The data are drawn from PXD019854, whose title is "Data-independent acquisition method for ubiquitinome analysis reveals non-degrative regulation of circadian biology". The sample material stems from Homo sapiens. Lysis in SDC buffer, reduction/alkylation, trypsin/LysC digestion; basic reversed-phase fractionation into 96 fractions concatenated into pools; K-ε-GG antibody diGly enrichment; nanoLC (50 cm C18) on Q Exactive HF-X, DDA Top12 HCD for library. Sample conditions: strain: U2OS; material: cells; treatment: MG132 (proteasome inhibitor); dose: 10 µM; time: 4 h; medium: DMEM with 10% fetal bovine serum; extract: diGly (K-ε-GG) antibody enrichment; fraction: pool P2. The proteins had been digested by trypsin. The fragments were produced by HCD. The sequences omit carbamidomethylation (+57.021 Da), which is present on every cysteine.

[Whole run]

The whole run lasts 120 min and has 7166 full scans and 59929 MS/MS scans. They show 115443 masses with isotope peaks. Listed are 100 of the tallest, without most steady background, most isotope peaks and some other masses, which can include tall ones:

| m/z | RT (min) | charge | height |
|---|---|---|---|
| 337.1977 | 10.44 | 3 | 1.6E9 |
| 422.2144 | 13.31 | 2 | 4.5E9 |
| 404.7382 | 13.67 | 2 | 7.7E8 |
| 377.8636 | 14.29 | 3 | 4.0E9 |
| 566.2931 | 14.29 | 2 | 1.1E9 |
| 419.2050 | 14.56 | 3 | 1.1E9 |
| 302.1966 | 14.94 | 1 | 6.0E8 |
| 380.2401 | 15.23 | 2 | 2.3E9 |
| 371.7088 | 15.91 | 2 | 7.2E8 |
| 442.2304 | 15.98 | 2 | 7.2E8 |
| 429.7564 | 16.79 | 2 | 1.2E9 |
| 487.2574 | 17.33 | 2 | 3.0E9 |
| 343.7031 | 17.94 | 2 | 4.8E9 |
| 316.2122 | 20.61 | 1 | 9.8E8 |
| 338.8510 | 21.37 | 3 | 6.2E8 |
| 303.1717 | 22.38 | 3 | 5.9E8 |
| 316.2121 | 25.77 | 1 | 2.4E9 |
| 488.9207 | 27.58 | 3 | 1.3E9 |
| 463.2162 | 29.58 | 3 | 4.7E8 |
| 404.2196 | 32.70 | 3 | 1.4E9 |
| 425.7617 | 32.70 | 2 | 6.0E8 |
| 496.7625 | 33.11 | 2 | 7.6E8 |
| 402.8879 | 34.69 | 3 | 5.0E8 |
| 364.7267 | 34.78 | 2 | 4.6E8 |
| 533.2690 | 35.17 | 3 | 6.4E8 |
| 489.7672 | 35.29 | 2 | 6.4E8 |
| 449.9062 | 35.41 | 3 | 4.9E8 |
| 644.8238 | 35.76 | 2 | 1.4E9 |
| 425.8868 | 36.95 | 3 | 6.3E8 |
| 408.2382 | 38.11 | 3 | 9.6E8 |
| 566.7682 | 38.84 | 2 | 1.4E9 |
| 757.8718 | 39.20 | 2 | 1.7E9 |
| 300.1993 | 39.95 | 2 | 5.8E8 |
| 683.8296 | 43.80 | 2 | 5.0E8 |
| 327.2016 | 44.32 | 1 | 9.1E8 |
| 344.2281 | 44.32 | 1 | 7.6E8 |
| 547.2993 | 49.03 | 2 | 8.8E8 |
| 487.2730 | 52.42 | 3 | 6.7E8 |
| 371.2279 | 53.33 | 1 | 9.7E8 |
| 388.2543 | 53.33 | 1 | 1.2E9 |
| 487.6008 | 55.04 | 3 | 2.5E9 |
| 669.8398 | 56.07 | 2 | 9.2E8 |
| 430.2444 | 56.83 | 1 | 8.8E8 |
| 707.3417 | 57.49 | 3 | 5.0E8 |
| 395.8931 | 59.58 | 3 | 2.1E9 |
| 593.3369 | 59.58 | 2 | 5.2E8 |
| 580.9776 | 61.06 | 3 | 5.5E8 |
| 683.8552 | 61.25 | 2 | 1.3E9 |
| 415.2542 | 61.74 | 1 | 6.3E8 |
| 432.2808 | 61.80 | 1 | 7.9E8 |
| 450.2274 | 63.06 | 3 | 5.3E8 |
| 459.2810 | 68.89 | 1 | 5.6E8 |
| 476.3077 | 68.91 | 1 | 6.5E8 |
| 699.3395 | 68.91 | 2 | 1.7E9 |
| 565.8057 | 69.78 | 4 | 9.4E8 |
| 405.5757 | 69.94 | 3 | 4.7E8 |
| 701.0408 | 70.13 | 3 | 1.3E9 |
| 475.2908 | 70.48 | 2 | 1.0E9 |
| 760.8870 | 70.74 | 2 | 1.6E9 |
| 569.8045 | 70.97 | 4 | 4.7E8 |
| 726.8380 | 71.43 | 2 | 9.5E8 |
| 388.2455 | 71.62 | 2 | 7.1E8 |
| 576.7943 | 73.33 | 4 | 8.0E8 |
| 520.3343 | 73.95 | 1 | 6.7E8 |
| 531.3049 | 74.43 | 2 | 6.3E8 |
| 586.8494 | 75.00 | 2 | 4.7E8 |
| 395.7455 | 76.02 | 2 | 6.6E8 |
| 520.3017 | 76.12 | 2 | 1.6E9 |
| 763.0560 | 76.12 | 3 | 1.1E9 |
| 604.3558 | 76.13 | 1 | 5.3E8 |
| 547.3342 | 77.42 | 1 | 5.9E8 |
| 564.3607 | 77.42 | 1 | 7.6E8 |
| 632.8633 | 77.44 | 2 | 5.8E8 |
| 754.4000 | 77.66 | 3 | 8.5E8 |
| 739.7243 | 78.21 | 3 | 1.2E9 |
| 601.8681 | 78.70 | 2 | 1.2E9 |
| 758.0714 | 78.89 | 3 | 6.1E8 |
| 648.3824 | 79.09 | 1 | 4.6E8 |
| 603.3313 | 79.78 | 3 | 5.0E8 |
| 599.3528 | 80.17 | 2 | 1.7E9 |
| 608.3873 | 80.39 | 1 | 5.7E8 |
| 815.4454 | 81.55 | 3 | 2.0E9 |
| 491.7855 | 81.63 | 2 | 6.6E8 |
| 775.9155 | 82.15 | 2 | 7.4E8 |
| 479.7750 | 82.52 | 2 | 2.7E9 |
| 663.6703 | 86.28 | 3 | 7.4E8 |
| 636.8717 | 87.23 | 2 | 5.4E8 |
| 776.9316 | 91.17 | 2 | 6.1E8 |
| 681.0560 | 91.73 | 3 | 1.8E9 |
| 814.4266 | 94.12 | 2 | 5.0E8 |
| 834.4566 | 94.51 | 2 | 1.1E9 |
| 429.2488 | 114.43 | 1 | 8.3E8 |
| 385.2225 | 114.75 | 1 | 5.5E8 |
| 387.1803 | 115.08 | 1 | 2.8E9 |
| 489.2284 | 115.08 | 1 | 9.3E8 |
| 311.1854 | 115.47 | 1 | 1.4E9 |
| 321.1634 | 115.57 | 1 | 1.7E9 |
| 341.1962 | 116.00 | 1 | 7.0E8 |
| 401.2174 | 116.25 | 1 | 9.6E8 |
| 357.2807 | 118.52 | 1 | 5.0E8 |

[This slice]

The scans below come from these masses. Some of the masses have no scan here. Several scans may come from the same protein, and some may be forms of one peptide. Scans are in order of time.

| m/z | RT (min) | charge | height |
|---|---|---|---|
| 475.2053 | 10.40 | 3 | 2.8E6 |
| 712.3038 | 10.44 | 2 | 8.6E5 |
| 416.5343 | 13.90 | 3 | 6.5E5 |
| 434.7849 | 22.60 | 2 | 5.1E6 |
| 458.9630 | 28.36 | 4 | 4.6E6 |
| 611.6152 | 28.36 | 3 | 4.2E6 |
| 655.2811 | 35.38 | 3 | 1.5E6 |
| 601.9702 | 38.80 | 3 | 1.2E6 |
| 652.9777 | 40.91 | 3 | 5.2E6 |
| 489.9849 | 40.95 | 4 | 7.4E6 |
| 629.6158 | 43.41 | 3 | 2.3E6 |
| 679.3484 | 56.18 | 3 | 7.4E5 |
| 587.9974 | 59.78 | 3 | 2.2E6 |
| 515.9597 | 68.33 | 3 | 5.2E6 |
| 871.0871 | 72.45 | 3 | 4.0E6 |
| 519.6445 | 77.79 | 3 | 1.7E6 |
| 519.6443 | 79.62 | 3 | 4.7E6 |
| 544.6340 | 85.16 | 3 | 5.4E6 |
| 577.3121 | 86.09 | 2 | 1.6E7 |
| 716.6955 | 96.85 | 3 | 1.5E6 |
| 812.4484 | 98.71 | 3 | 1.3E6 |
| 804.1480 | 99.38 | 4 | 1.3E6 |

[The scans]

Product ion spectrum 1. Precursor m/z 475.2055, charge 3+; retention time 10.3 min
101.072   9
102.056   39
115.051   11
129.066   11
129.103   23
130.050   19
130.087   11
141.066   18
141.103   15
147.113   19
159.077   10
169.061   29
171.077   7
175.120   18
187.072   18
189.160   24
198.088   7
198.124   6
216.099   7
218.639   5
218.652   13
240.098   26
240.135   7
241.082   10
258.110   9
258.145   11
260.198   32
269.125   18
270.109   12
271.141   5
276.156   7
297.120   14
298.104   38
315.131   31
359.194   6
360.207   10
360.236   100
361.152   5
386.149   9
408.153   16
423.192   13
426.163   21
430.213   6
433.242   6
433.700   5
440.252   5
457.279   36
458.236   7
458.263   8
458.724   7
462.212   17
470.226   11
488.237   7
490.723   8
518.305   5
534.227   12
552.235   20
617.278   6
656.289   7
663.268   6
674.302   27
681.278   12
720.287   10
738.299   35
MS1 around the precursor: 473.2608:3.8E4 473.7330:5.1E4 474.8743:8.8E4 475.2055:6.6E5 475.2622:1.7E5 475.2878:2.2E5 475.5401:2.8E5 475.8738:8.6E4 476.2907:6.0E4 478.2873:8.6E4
Candidate: EGEQK(+114.04)GEEM(+15.99)EK
Conf.: 0.99
Source protein: Sodium-dependent phosphate transporter 1 (SLC20A1, Q8WUM9)
Peaks accounted for:
101.072 imm. Q
102.056 a1
129.103 y1-H2O
130.087 y1-NH3
147.113 y1
159.077 a2
169.061 b2-H2O
187.072 b2
258.145 y2-H2O
276.156 y2
297.120 int. GEQ-H2O
298.104 b3-H2O
315.131 int. GEQ
359.194 y3-CH4SO
423.192 y3
426.163 b4-H2O
458.724 y7-CH4SO^2
488.237 y4-CH4SO
490.723 y7^2
534.227 y4-H2O
552.235 y4
617.278 y5-CH4SO
663.268 y5-H2O
674.302 y6-CH4SO
681.278 y5
720.287 y6-H2O
738.299 y6

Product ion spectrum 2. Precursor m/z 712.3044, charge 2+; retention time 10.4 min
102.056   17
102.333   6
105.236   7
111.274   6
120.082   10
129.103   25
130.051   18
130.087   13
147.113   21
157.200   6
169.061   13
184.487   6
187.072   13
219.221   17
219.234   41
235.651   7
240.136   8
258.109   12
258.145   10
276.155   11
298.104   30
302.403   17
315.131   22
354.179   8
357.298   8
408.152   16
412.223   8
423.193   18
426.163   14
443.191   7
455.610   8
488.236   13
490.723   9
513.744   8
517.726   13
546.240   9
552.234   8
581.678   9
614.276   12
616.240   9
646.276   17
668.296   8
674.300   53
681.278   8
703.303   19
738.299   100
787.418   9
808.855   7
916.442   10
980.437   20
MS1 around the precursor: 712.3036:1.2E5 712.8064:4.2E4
Same neutral mass as scan 1, in a different charge state and at about the same time. Recurring here: scan 1's b2, y1, y2, y3, y4, y5, y6 and y7^2.
Candidate: EGEQK(+114.04)GEEM(+15.99)EK
Conf.: 0.99
Source protein: Sodium-dependent phosphate transporter 1 (SLC20A1, Q8WUM9)
Peaks accounted for:
102.056 a1
129.103 y1-H2O
130.087 y1-NH3
147.113 y1
169.061 b2-H2O
187.072 b2
258.109 int. EQ
258.145 y2-H2O
276.155 y2
298.104 b3-H2O
315.131 int. GEQ
423.193 y3
426.163 b4-H2O
488.236 y4-CH4SO
490.723 y7^2
546.240 y8-NH3^2
552.234 y4
668.296 b5-H2O
674.300 y6-CH4SO
681.278 y5
703.303 precursor-H2O^2
738.299 y6
916.442 y7-CH4SO
980.437 y7

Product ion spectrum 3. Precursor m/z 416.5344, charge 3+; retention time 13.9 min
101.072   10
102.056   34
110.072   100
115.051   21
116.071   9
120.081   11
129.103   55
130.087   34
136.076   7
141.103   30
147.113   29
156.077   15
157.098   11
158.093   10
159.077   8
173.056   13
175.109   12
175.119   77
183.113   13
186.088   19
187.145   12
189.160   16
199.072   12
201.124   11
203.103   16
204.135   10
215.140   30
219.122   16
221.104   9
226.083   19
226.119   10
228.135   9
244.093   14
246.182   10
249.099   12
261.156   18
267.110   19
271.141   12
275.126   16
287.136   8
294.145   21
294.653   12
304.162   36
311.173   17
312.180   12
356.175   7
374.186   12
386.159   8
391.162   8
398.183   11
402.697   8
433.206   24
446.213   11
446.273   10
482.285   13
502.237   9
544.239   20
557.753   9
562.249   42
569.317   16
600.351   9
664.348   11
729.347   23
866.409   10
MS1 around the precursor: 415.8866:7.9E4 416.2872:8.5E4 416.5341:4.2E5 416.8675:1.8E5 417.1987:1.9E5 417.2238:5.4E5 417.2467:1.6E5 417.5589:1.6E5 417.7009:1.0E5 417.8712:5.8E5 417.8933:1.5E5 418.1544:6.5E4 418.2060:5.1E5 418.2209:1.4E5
Candidate: ENISK(+114.04)EEER
Conf.: 0.99
Source protein: Iron-sulfur clusters transporter ABCB7, mitochondrial (ABCB7, O75027)
Peaks accounted for:
102.056 a1
158.093 y1-NH3
175.119 y1
226.083 b2-H2O
244.093 b2
287.136 y2-NH3
304.162 y2
402.697 y5^2
433.206 y3
446.213 y6^2
544.239 y4-H2O
562.249 y4

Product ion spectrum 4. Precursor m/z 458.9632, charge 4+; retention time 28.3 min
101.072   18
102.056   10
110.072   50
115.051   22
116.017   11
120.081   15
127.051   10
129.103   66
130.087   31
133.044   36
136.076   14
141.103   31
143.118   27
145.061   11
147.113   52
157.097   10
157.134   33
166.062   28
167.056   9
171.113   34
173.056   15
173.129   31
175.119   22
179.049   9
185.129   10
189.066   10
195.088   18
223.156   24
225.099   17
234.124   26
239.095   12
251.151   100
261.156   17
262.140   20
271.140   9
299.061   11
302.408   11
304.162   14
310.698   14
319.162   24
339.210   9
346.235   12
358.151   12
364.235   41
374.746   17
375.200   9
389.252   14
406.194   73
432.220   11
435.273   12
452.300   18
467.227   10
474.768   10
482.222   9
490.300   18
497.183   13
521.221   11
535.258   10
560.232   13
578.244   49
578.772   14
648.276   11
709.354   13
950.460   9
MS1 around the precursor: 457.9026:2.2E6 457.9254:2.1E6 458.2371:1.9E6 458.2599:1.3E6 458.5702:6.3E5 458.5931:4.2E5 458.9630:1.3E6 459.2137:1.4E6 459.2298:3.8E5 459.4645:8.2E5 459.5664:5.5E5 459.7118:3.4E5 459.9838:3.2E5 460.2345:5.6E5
Candidate: LHLAK(+114.04)VGDCM(+15.99)GDSGDK
Conf.: 0.99
Source protein: Sodium-dependent phosphate transporter 1 (SLC20A1, Q8WUM9)
Peaks accounted for:
110.072 imm. H
129.103 y1-H2O
130.087 y1-NH3
133.044 imm. C(cam)
147.113 y1
195.088 y4-NH3^2
223.156 a2
251.151 b2
262.140 y2
319.162 y3
339.210 b5^2
364.235 b3
406.194 y4
435.273 b4
474.768 b8^2
521.221 y5
560.232 y6-H2O
578.244 y6

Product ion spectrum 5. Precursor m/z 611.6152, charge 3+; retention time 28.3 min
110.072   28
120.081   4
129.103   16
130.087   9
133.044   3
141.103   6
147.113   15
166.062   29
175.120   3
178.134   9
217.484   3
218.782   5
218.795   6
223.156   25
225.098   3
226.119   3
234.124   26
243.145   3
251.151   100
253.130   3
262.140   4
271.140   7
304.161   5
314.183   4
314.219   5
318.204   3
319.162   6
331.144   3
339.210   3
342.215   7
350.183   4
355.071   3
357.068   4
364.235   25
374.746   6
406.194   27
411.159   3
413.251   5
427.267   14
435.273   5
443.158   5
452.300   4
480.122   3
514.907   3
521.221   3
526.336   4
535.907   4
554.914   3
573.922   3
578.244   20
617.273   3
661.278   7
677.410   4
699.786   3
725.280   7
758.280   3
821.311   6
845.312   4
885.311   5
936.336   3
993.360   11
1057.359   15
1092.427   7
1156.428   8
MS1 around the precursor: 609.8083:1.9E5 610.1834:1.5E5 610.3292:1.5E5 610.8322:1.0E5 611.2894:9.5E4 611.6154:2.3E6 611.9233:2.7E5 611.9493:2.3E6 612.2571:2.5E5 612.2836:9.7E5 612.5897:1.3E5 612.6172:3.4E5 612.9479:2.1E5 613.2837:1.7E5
Same neutral mass as scan 4, in a different charge state and at about the same time. The peaks in common include that scan's b4, b5^2, y1, y2, y3, y4, y5 and y6.
Candidate: LHLAK(+114.04)VGDCM(+15.99)GDSGDK
Conf.: 0.99
Source protein: Sodium-dependent phosphate transporter 1 (SLC20A1, Q8WUM9)
Peaks accounted for:
110.072 imm. H
129.103 y1-H2O
130.087 y1-NH3
133.044 imm. C(cam)
147.113 y1
223.156 a2
251.151 b2
262.140 y2
314.183 int. AK(+114.04)
314.219 int. K(+114.04)V-CO
319.162 y3
339.210 b5^2
342.215 int. K(+114.04)V
364.235 b3
406.194 y4
411.159 y8-CH4SO^2
413.251 int. AK(+114.04)V
427.267 int. LAK(+114.04)
435.273 b4
443.158 y8^2
480.122 int. GDCM(+15.99)
521.221 y5
526.336 int. LAK(+114.04)V
573.922 y15^3
578.244 y6
661.278 y7-CH4SO
677.410 b5
699.786 y12^2
725.280 y7
821.311 y8-CH4SO
885.311 y8
936.336 y9-CH4SO
993.360 y10-CH4SO
1057.359 y10
1092.427 y11-CH4SO
1156.428 y11

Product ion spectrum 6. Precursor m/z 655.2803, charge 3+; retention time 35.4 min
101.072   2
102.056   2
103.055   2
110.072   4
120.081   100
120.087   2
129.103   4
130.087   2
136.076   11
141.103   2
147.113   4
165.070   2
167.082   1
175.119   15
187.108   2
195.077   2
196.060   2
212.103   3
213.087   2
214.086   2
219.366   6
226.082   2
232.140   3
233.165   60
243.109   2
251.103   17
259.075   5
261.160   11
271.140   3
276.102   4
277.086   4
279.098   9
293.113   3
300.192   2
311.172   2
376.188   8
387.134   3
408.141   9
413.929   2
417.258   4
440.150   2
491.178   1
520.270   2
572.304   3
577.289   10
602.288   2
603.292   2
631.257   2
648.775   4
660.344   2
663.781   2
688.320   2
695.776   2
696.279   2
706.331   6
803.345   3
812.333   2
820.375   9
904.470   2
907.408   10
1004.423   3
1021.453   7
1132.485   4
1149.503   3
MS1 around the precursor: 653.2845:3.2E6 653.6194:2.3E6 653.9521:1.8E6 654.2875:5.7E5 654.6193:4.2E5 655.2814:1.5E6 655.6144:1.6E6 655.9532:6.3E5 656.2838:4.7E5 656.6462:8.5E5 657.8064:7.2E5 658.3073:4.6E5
Candidate: FLDYEM(+15.99)QNSNECK(+114.04)R
Conf.: 0.99
Source protein: Neuropilin and tolloid-like protein 1 (NETO1, Q8TDF5)
Peaks accounted for:
101.072 imm. Q
102.056 imm. E
120.081 imm. F
136.076 imm. Y
175.119 y1
233.165 a2
243.109 int. QN
251.103 int. DY-CO
259.075 int. EM(+15.99)-H2O
261.160 b2
276.102 int. M(+15.99)Q
277.086 int. EM(+15.99)
279.098 int. DY
293.113 int. YE
376.188 b3
408.141 int. DYE
417.258 y2
440.150 int. YEM(+15.99)
577.289 y3
648.775 y9^2
688.320 y4-H2O
706.331 y4
803.345 y5-NH3
820.375 y5
907.408 y6
1004.423 y7-NH3
1021.453 y7
1132.485 y8-NH3
1149.503 y8

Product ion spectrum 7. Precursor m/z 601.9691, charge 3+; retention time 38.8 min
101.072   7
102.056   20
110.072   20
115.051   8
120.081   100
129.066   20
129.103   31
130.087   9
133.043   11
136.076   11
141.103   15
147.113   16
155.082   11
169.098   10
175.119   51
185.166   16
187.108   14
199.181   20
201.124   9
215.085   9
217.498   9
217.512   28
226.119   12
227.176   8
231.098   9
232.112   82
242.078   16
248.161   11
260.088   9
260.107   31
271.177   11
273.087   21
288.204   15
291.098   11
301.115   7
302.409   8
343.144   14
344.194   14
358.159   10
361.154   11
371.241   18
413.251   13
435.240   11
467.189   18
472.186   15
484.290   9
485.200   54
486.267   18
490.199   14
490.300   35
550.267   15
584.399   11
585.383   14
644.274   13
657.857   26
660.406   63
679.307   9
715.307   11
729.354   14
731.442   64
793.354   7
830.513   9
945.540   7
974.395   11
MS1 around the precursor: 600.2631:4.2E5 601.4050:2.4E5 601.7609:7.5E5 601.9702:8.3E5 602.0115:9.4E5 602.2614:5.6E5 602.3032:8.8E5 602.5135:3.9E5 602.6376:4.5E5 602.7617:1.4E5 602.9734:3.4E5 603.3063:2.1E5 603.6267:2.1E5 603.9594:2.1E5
Candidate: CVTEPGAGSDVAGIK(+114.04)TK
Conf.: 0.99
Source protein: Medium-chain specific acyl-CoA dehydrogenase, mitochondrial (ACADM, P11310)
Peaks accounted for:
102.056 imm. E
129.103 y1-H2O
130.087 y1-NH3
133.043 a1
147.113 y1
226.119 int. PGA
232.112 a2
242.078 int. GSD-H2O
248.161 y2
260.088 int. GSD
260.107 b2
343.144 b3-H2O
361.154 b3
413.251 int. GIK(+114.04)
472.186 b4-H2O
484.290 int. AGIK(+114.04)
485.200 int. PGAGSD
490.199 b4
490.300 y3
644.274 b6
657.857 y13^2
660.406 y5
715.307 b7
731.442 y6
830.513 y7
945.540 y8
974.395 b10

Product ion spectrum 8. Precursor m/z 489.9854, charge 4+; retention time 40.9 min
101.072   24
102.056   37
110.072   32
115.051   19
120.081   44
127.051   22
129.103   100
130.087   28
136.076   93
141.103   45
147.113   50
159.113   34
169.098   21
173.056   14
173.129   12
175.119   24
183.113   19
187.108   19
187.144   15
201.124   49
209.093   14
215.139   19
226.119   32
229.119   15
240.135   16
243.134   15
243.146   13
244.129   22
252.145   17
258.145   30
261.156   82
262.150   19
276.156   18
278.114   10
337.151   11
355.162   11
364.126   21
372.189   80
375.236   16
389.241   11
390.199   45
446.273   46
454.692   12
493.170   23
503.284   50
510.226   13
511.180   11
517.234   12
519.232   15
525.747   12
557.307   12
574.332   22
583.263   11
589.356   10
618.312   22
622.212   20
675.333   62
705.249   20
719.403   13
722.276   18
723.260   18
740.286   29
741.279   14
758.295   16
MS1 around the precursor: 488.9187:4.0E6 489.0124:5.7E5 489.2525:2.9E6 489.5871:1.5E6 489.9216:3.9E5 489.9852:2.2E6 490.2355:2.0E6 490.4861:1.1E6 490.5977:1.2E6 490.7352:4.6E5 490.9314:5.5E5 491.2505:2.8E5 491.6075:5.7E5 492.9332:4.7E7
Candidate: EDHEETK(+114.04)LSVGDIENK
Conf.: 0.99
Source protein: Sodium-dependent phosphate transporter 1 (SLC20A1, Q8WUM9)
Peaks accounted for:
102.056 a1
110.072 imm. H
129.103 y1-H2O
130.087 y1-NH3
147.113 y1
243.146 y2-H2O
244.129 y2-NH3
252.145 y4^2
261.156 y2
364.126 b3-H2O
372.189 y3-H2O
390.199 y3
493.170 b4-H2O
503.284 y4
511.180 b4
583.263 b9-H2O^2
618.312 y5
622.212 b5-H2O
675.333 y6
723.260 b6-H2O

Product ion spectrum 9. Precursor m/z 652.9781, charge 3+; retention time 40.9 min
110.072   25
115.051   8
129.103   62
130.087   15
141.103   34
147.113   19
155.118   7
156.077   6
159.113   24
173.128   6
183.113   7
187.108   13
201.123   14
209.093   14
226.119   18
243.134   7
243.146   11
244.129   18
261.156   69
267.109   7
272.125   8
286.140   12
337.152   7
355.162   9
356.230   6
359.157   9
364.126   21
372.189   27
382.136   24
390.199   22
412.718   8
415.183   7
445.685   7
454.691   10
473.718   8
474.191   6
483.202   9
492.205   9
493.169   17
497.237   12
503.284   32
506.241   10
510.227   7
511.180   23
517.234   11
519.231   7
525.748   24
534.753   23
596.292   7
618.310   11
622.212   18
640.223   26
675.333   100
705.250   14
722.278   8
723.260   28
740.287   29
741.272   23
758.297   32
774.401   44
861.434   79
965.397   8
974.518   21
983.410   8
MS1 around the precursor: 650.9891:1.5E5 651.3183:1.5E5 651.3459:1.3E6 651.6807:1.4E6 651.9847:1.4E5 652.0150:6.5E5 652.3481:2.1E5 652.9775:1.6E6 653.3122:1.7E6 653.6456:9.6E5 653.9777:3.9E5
Same neutral mass as scan 8, at another charge and at about the same time. The peaks in common include scan 8's b4, y1, y2, y3, y4, y5 and y6.
Candidate: EDHEETK(+114.04)LSVGDIENK
Conf.: 0.99
Source protein: Sodium-dependent phosphate transporter 1 (SLC20A1, Q8WUM9)
Peaks accounted for:
110.072 imm. H
129.103 y1-H2O
130.087 y1-NH3
147.113 y1
159.113 int. SV-CO
173.128 int. LS-CO
183.113 int. LS-H2O
187.108 int. SV
201.123 int. LS
243.134 int. IE
243.146 y2-H2O
244.129 y2-NH3
261.156 y2
267.109 int. HE
272.125 int. VGD
286.140 int. GDI
356.230 int. K(+114.04)L
359.157 int. SVGD
364.126 b3-H2O
372.189 y3-H2O
382.136 b3
390.199 y3
415.183 int. GDIE
483.202 b7-H2O^2
492.205 b7^2
493.169 b4-H2O
503.284 y4
511.180 b4
618.310 y5
622.212 b5-H2O
640.223 b5
675.333 y6
723.260 b6-H2O
741.272 b6
774.401 y7
861.434 y8
965.397 b7-H2O
974.518 y9
983.410 b7

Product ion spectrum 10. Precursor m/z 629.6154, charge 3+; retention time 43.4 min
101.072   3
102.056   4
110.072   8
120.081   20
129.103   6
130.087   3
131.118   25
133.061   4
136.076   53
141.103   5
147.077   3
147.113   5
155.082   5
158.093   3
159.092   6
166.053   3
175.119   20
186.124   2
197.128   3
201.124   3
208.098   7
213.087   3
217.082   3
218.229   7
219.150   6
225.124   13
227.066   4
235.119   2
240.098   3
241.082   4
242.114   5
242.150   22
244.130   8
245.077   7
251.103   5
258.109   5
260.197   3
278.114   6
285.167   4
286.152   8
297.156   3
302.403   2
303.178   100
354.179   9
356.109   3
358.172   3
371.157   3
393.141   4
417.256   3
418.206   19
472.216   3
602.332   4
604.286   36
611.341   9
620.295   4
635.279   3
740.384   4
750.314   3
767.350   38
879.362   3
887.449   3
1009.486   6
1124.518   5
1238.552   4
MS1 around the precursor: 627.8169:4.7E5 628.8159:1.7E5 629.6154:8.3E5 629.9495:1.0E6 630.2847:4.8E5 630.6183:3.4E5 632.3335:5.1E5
Candidate: IQEDYNDK(+114.04)YWDQR
Conf.: 0.99
Source protein: Gamma-tubulin complex component 2 (TUBGCP2, Q9BSJ2)
Peaks accounted for:
101.072 imm. Q
102.056 imm. E
136.076 imm. Y
158.093 y1-NH3
159.092 imm. W
175.119 y1
217.082 int. ED-CO
225.124 b2-NH3
227.066 int. ED-H2O
240.098 int. QE-H2O
242.150 b2
245.077 int. ED
258.109 int. QE
278.114 int. YN
285.167 y2-H2O
286.152 y2-NH3
303.178 y2
358.172 int. DK(+114.04)
393.141 int. DYN
418.206 y3
472.216 int. NDK(+114.04)
604.286 y4
635.279 int. YNDK(+114.04)
767.350 y5
1009.486 y6
1124.518 y7
1238.552 y8

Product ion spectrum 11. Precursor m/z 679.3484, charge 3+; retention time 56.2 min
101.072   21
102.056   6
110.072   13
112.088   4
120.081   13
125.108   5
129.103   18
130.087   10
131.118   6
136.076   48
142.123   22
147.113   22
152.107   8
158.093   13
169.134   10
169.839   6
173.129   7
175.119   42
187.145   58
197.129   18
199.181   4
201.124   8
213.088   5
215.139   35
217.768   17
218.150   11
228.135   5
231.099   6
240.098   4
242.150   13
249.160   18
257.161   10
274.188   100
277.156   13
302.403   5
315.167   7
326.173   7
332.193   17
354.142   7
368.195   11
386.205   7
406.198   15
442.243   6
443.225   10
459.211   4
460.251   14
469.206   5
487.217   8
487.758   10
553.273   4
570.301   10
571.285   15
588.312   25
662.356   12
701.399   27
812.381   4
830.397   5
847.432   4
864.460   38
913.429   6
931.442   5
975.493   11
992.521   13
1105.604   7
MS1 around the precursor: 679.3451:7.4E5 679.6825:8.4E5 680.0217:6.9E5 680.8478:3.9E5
Candidate: LTEDK(+114.04)ETLQYLQQNAK
Conf.: 0.99
Source protein: Gamma-tubulin complex component 2 (TUBGCP2, Q9BSJ2)
Peaks accounted for:
101.072 imm. Q
102.056 imm. E
129.103 y1-H2O
130.087 y1-NH3
136.076 imm. Y
147.113 y1
187.145 a2
197.129 b2-H2O
201.124 y2-NH3
213.088 int. TE-H2O
215.139 b2
218.150 y2
231.099 int. TE
242.150 int. LQ
249.160 int. YL-CO
277.156 int. YL
315.167 y3-NH3
326.173 b3-H2O
332.193 y3
442.243 y4-H2O
443.225 y4-NH3
459.211 b4
460.251 y4
469.206 int. EDK(+114.04)-H2O
487.217 int. EDK(+114.04)
571.285 y5-NH3
588.312 y5
701.399 y6
812.381 b6-H2O
830.397 b6
847.432 y7-NH3
864.460 y7
913.429 b7-H2O
931.442 b7
975.493 y8-NH3
992.521 y8
1105.604 y9

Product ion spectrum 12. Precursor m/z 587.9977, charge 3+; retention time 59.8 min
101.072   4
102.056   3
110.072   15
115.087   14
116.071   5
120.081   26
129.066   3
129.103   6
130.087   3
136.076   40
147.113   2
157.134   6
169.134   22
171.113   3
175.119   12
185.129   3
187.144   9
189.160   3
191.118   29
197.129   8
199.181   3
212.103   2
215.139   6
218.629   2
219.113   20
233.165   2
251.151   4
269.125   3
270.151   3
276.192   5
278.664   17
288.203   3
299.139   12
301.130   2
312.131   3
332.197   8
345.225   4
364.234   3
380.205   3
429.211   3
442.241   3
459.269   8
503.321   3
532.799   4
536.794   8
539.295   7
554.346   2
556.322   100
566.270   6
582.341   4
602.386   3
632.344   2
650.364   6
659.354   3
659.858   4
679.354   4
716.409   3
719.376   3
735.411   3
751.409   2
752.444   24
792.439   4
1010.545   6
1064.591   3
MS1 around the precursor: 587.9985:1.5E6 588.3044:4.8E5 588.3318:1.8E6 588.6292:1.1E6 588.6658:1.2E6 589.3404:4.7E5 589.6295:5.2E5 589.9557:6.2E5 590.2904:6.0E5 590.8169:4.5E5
Candidate: AFILHK(+114.04)ADPVPNGLR
Conf.: 0.99
Source protein: Sodium-dependent phosphate transporter 1 (SLC20A1, Q8WUM9)
Peaks accounted for:
110.072 imm. H
120.081 imm. F
169.134 int. PV-CO
171.113 int. GL
175.119 y1
191.118 a2
197.129 int. PV
212.103 int. PN
219.113 b2
251.151 int. LH
269.125 int. PNG
270.151 y5-NH3^2
278.664 y5^2
288.203 y2
332.197 b3
345.225 y3
364.234 int. ILH
380.205 int. HK(+114.04)
429.211 int. K(+114.04)AD
442.241 y4-NH3
459.269 y4
539.295 y5-NH3
554.346 a5
556.322 y5
566.270 int. HK(+114.04)AD
582.341 b5
659.354 y11^2
659.858 y11^2 isotope
735.411 y7-NH3
752.444 y7
1010.545 b8

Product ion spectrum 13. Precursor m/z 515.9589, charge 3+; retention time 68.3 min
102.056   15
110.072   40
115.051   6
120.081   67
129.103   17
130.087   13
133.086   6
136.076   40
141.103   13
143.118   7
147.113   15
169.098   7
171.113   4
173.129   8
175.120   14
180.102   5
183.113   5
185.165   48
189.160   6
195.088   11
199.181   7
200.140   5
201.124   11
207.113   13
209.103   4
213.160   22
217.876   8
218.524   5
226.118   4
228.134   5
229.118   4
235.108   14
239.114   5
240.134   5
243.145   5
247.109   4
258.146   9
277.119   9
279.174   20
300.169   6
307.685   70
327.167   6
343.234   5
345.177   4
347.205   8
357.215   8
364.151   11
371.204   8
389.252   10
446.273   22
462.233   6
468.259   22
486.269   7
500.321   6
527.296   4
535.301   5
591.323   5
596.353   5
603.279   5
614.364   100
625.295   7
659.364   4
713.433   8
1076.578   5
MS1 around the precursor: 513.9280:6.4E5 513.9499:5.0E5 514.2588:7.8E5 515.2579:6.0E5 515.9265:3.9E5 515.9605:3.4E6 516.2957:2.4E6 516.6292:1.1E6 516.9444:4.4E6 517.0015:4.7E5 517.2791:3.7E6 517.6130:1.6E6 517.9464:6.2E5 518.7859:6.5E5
Candidate: VLSGISFEVPAGK(+114.04)K
Conf.: 0.99
Source protein: Iron-sulfur clusters transporter ABCB7, mitochondrial (ABCB7, O75027)
Peaks accounted for:
102.056 imm. E
120.081 imm. F
129.103 y1-H2O
130.087 y1-NH3
141.103 int. PA-CO
143.118 int. GI-CO
147.113 y1
169.098 int. PA
171.113 int. GI
173.129 int. LS-CO
183.113 int. LS-H2O
185.165 a2
201.124 int. LS
207.113 int. SF-CO
213.160 b2
226.118 int. PAG
229.118 int. EV
235.108 int. SF
240.134 int. LSG-H2O
258.146 int. LSG
277.119 int. FE
300.169 int. GK(+114.04)
307.685 y5^2
345.177 int. SGIS
357.215 b4
364.151 int. SFE
371.204 int. AGK(+114.04)
389.252 y2
446.273 y3
468.259 int. PAGK(+114.04)
486.269 y8-H2O^2
614.364 y5
713.433 y6
1076.578 y9

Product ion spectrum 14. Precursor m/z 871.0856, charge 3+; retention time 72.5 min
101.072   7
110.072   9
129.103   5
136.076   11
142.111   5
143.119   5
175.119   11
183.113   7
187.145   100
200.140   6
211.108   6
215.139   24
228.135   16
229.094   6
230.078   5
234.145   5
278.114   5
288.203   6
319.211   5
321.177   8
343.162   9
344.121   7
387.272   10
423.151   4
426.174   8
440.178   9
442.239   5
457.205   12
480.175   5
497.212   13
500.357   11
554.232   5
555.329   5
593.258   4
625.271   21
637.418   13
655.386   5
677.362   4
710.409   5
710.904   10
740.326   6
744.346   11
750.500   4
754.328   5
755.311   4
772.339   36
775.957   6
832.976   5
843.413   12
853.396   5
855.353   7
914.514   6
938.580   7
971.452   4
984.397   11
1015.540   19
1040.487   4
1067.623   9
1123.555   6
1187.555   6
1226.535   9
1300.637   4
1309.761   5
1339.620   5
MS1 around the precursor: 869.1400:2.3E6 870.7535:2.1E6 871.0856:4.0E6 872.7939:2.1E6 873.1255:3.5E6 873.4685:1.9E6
Candidate: none found

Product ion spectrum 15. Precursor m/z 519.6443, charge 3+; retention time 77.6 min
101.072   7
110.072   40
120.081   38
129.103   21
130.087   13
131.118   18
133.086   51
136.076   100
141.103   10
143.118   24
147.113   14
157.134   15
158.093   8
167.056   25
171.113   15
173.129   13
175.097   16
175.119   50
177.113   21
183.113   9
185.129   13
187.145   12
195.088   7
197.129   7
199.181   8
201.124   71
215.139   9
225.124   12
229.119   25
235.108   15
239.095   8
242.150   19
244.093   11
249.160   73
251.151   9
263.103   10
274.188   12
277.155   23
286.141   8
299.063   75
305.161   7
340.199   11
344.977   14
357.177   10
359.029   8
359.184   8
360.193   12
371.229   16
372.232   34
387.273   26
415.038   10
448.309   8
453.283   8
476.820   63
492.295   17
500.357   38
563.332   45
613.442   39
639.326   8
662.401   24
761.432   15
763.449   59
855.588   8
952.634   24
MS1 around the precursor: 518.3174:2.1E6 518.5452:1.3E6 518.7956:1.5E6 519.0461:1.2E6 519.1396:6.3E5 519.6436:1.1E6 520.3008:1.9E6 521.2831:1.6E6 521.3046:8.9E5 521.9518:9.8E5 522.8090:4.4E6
Candidate: IQDFTPK(+114.04)LLLVR
Conf.: 0.99
Source protein: FHF complex subunit HOOK interacting protein 2A (FHIP2A, Q5W0V3)
Peaks accounted for:
101.072 imm. Q
120.081 imm. F
158.093 y1-NH3
175.119 y1
225.124 b2-NH3
242.150 b2
274.188 y2
357.177 b3
387.273 y3
453.283 int. PK(+114.04)L
476.820 y7^2
500.357 y4
613.442 y5
855.588 y6
952.634 y7
Likely co-fragmented peptide: YLTVAAVFR, charge 2, m/z 520.30; its peaks: b2 277.155, y4 492.295, y5 563.332, y6 662.401, y7 763.449

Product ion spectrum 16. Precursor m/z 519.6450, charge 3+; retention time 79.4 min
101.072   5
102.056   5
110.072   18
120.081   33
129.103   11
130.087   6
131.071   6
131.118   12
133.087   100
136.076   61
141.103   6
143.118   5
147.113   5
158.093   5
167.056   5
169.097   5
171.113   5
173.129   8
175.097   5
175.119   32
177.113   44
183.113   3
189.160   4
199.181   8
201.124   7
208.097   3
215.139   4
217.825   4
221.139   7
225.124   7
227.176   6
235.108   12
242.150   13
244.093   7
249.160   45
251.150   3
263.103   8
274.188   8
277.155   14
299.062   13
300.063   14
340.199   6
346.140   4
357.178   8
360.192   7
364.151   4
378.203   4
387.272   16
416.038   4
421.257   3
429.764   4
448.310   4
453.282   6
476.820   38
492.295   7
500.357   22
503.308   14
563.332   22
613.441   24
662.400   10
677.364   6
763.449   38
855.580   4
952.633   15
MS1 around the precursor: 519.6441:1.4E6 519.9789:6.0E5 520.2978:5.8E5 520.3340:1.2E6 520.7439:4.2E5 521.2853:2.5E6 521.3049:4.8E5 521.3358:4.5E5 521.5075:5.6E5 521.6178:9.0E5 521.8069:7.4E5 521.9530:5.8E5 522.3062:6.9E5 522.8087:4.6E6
The same precursor as scan 15, but 2 min later. Recurring here: scan 15's y1, y2, y3, y4, y5, y6, y7 and y7^2.
Candidate: IQDFTPK(+114.04)LLLVR
Conf.: 0.99
Source protein: FHF complex subunit HOOK interacting protein 2A (FHIP2A, Q5W0V3)
Peaks accounted for:
101.072 imm. Q
120.081 imm. F
158.093 y1-NH3
175.119 y1
225.124 b2-NH3
242.150 b2
274.188 y2
346.140 int. DFT-H2O
357.178 b3
364.151 int. DFT
387.272 y3
453.282 int. PK(+114.04)L
476.820 y7^2
500.357 y4
613.441 y5
855.580 y6
952.633 y7

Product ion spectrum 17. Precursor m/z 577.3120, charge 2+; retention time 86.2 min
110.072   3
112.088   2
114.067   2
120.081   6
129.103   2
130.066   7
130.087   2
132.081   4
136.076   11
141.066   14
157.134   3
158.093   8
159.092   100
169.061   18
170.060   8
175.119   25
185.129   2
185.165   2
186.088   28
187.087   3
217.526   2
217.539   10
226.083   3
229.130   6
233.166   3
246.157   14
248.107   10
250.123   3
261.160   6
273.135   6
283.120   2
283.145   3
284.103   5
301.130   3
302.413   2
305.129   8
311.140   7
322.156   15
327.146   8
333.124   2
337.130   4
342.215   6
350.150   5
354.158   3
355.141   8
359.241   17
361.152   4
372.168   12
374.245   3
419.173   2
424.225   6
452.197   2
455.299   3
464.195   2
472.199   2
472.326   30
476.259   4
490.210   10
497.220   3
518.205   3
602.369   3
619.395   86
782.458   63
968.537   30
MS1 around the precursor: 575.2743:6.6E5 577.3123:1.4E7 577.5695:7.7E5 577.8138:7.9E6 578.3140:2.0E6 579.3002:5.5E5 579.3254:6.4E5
Candidate: ANWYFLLAR
Conf.: 0.99
Source protein: Medium-chain specific acyl-CoA dehydrogenase, mitochondrial (ACADM, P11310)
Peaks accounted for:
112.088 imm. R-NH3
120.081 imm. F
136.076 imm. Y
157.134 int. LA-CO
158.093 a2
159.092 imm. W
169.061 b2-NH3
175.119 y1
185.129 int. LA
186.088 b2
229.130 y2-NH3
233.166 int. FL-CO
246.157 y2
261.160 int. FL
273.135 int. NW-CO
283.145 int. YF-CO
301.130 int. NW
311.140 int. YF
322.156 int. WY-CO
342.215 y3-NH3
350.150 int. WY
354.158 b3-H2O
355.141 b3-NH3
359.241 y3
372.168 b3
374.245 int. FLL
424.225 int. YFL
455.299 y4-NH3
464.195 int. NWY
472.326 y4
476.259 y7-NH3^2
497.220 int. WYF
518.205 b4-NH3
602.369 y5-NH3
619.395 y5
782.458 y6
968.537 y7

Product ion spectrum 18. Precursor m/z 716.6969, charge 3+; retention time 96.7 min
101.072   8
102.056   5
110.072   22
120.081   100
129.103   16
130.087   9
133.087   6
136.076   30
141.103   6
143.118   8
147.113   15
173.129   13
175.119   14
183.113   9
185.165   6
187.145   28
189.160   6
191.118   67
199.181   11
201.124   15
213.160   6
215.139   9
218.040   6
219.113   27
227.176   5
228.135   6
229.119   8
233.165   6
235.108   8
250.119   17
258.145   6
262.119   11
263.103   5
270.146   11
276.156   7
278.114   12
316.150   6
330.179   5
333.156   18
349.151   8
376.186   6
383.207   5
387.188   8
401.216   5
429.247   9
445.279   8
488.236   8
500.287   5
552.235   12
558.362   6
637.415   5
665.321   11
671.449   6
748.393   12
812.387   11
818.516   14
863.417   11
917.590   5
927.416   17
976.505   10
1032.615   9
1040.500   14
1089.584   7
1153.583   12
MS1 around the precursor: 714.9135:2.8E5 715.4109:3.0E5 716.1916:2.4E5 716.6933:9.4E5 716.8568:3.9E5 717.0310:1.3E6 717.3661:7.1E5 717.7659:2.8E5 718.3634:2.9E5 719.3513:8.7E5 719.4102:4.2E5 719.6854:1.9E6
Candidate: AFNYASK(+114.04)VLLDFLM(+15.99)EEK
Conf.: 0.99
Source protein: Gamma-tubulin complex component 2 (TUBGCP2, Q9BSJ2)
Peaks accounted for:
102.056 imm. E
120.081 imm. F
129.103 y1-H2O
130.087 y1-NH3
136.076 imm. Y
147.113 y1
185.165 int. VL-CO
191.118 a2
199.181 int. LL-CO
201.124 int. LD-CO
213.160 int. VL
219.113 b2
227.176 int. LL
229.119 int. LD
235.108 int. YA
250.119 int. NY-CO
258.145 y2-H2O
262.119 int. FN
263.103 int. DF
276.156 y2
278.114 int. NY
330.179 int. SK(+114.04)
333.156 b3
349.151 int. NYA
376.186 int. LDF
383.207 int. ASK(+114.04)-H2O
387.188 y3-H2O
401.216 int. ASK(+114.04)
429.247 int. SK(+114.04)V
488.236 y4-CH4SO
500.287 int. ASK(+114.04)V
552.235 y4
665.321 y5
748.393 y6-CH4SO
812.387 y6
863.417 y7-CH4SO
927.416 y7
976.505 y8-CH4SO
1040.500 y8
1089.584 y9-CH4SO
1153.583 y9

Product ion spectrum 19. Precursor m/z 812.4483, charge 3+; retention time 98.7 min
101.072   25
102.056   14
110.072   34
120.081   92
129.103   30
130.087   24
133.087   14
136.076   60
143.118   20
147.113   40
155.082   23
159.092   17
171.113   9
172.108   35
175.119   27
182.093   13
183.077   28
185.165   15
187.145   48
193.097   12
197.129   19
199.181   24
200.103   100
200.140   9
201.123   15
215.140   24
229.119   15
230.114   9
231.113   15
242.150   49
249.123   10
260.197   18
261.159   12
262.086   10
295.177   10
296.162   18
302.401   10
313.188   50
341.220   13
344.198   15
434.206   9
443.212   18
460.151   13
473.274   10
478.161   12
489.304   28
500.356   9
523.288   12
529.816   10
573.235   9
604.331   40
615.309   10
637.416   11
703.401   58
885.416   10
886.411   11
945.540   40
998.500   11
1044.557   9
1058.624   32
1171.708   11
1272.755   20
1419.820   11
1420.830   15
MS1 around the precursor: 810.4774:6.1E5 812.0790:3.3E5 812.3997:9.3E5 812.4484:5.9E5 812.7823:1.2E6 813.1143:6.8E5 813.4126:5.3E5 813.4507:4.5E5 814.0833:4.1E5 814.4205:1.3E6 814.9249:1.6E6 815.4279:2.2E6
Candidate: QALIDM(+15.99)NTLFTLLK(+114.04)VDTQIK
Conf.: 0.99
Source protein: Iron-sulfur clusters transporter ABCB7, mitochondrial (ABCB7, O75027)
Peaks accounted for:
101.072 a1
120.081 imm. F
129.103 y1-H2O
130.087 y1-NH3
147.113 y1
172.108 a2
182.093 b2-H2O
183.077 b2-NH3
187.145 int. TL-CO
197.129 int. TL-H2O
200.103 b2
201.123 int. ID-CO
215.140 int. TL
229.119 int. ID
230.114 int. TQ
231.113 int. FT-H2O
242.150 int. QI
249.123 int. FT
260.197 y2
261.159 int. LF
262.086 int. M(+15.99)N
295.177 b3-H2O
296.162 b3-NH3
313.188 b3
473.274 y7^2
478.161 int. DM(+15.99)NT
489.304 y4
523.288 b5-H2O
529.816 y8^2
604.331 y5
703.401 y6
885.416 b8-H2O
945.540 y7
998.500 b9-H2O
1058.624 y8
1171.708 y9
1272.755 y10
1419.820 y11
1420.830 y11 isotope

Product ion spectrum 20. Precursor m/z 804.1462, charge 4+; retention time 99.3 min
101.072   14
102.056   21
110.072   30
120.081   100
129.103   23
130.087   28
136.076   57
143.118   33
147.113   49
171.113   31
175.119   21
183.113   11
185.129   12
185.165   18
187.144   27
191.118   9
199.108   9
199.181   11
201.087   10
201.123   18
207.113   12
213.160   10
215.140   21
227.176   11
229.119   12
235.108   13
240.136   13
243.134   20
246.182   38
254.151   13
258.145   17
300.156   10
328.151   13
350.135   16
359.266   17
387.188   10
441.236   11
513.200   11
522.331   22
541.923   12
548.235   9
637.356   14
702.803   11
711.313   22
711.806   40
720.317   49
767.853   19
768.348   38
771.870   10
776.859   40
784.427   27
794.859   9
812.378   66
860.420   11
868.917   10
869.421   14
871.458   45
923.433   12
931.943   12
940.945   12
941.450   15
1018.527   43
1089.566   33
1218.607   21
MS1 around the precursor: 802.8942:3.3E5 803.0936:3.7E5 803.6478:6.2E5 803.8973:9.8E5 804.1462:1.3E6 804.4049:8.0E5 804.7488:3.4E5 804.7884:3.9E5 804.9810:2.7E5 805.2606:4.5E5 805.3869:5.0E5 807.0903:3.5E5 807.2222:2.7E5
Candidate: QEK(+114.04)AM(+15.99)AHADPTELALSGLEAFSFDYIVK with an M+2 precursor
Conf.: 0.95
Source protein: Gamma-tubulin complex component 2 (TUBGCP2, Q9BSJ2)
Peaks accounted for:
101.072 a1
102.056 imm. E
110.072 imm. H
120.081 imm. F
129.103 y1-H2O
130.087 y1-NH3
136.076 imm. Y
143.118 int. GL-CO
147.113 y1
171.113 int. GL
183.113 int. LS-H2O
185.129 int. LA
185.165 int. IV-CO
199.108 int. PT
201.087 int. EA
201.123 int. LS
207.113 int. FS-CO
213.160 int. IV
215.140 int. EL-CO
235.108 int. FS
240.136 int. LSG-H2O
243.134 int. EL
246.182 y2
258.145 int. LSG
300.156 int. GLE
328.151 int. PTE
350.135 int. SFD
359.266 y3
387.188 int. SGLE
441.236 int. PTEL
513.200 int. SFDY
522.331 y4
541.923 b14^3
548.235 b9-NH3^2
637.356 y5
711.313 b12-H2O^2
711.806 b12-NH3^2
720.317 b12^2
767.853 b13-H2O^2
768.348 b13-NH3^2
776.859 b13^2
784.427 y6
812.378 b14^2
868.917 b15^2
869.421 b15^2 isotope
871.458 y7
931.943 b17-H2O^2
940.945 b17^2
941.450 b17^2 isotope
1018.527 y8
1089.566 y9
1218.607 y10

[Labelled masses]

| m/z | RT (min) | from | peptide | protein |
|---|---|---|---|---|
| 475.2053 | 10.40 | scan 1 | EGEQK(+114.04)GEEM(+15.99)EK | SLC20A1 |
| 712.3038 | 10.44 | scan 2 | EGEQK(+114.04)GEEM(+15.99)EK | SLC20A1 |
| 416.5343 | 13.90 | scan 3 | ENISK(+114.04)EEER | ABCB7 |
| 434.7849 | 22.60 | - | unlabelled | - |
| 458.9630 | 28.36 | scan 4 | LHLAK(+114.04)VGDCM(+15.99)GDSGDK | SLC20A1 |
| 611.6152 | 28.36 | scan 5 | LHLAK(+114.04)VGDCM(+15.99)GDSGDK | SLC20A1 |
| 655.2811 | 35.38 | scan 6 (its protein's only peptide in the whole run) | FLDYEM(+15.99)QNSNECK(+114.04)R | NETO1 (rests on one peptide) |
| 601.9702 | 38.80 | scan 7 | CVTEPGAGSDVAGIK(+114.04)TK | ACADM |
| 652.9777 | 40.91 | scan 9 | EDHEETK(+114.04)LSVGDIENK | SLC20A1 |
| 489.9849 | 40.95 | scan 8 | EDHEETK(+114.04)LSVGDIENK | SLC20A1 |
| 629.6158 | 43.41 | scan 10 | IQEDYNDK(+114.04)YWDQR | TUBGCP2 |
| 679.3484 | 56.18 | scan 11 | LTEDK(+114.04)ETLQYLQQNAK | TUBGCP2 |
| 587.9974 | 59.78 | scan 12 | AFILHK(+114.04)ADPVPNGLR | SLC20A1 |
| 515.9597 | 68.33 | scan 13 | VLSGISFEVPAGK(+114.04)K | ABCB7 |
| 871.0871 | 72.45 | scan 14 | unlabelled | - |
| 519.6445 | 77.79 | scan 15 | IQDFTPK(+114.04)LLLVR | FHIP2A |
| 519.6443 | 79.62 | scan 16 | IQDFTPK(+114.04)LLLVR | FHIP2A |
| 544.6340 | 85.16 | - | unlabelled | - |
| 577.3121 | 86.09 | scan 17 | ANWYFLLAR | ACADM |
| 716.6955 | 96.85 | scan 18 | AFNYASK(+114.04)VLLDFLM(+15.99)EEK | TUBGCP2 |
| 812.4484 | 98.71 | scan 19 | QALIDM(+15.99)NTLFTLLK(+114.04)VDTQIK | ABCB7 |
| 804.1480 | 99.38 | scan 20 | QEK(+114.04)AM(+15.99)AHADPTELALSGLEAFSFDYIVK with an M+2 precursor | TUBGCP2 |

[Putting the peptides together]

- Scans 1, 2, 4, 5, 8, 9 and 12: 4 peptides of Sodium-dependent phosphate transporter 1 (SLC20A1, Q8WUM9). These scans cover residues 182-196, 280-295, 395-410 and 437-447 of its 679 residues.
- Scans 3, 13 and 19: 3 peptides of Iron-sulfur clusters transporter ABCB7, mitochondrial (ABCB7, O75027). These scans cover residues 436-455, 487-500 and 725-733 of its 752 residues.
- Scans 7 and 17: 2 peptides of Medium-chain specific acyl-CoA dehydrogenase, mitochondrial (ACADM, P11310). These scans cover residues 159-175 and 198-206 of its 421 residues.
- Scans 10, 11, 18 and 20: 4 peptides of Gamma-tubulin complex component 2 (TUBGCP2, Q9BSJ2). These scans cover residues 88-103, 419-431, 491-507 and 596-623 of its 902 residues.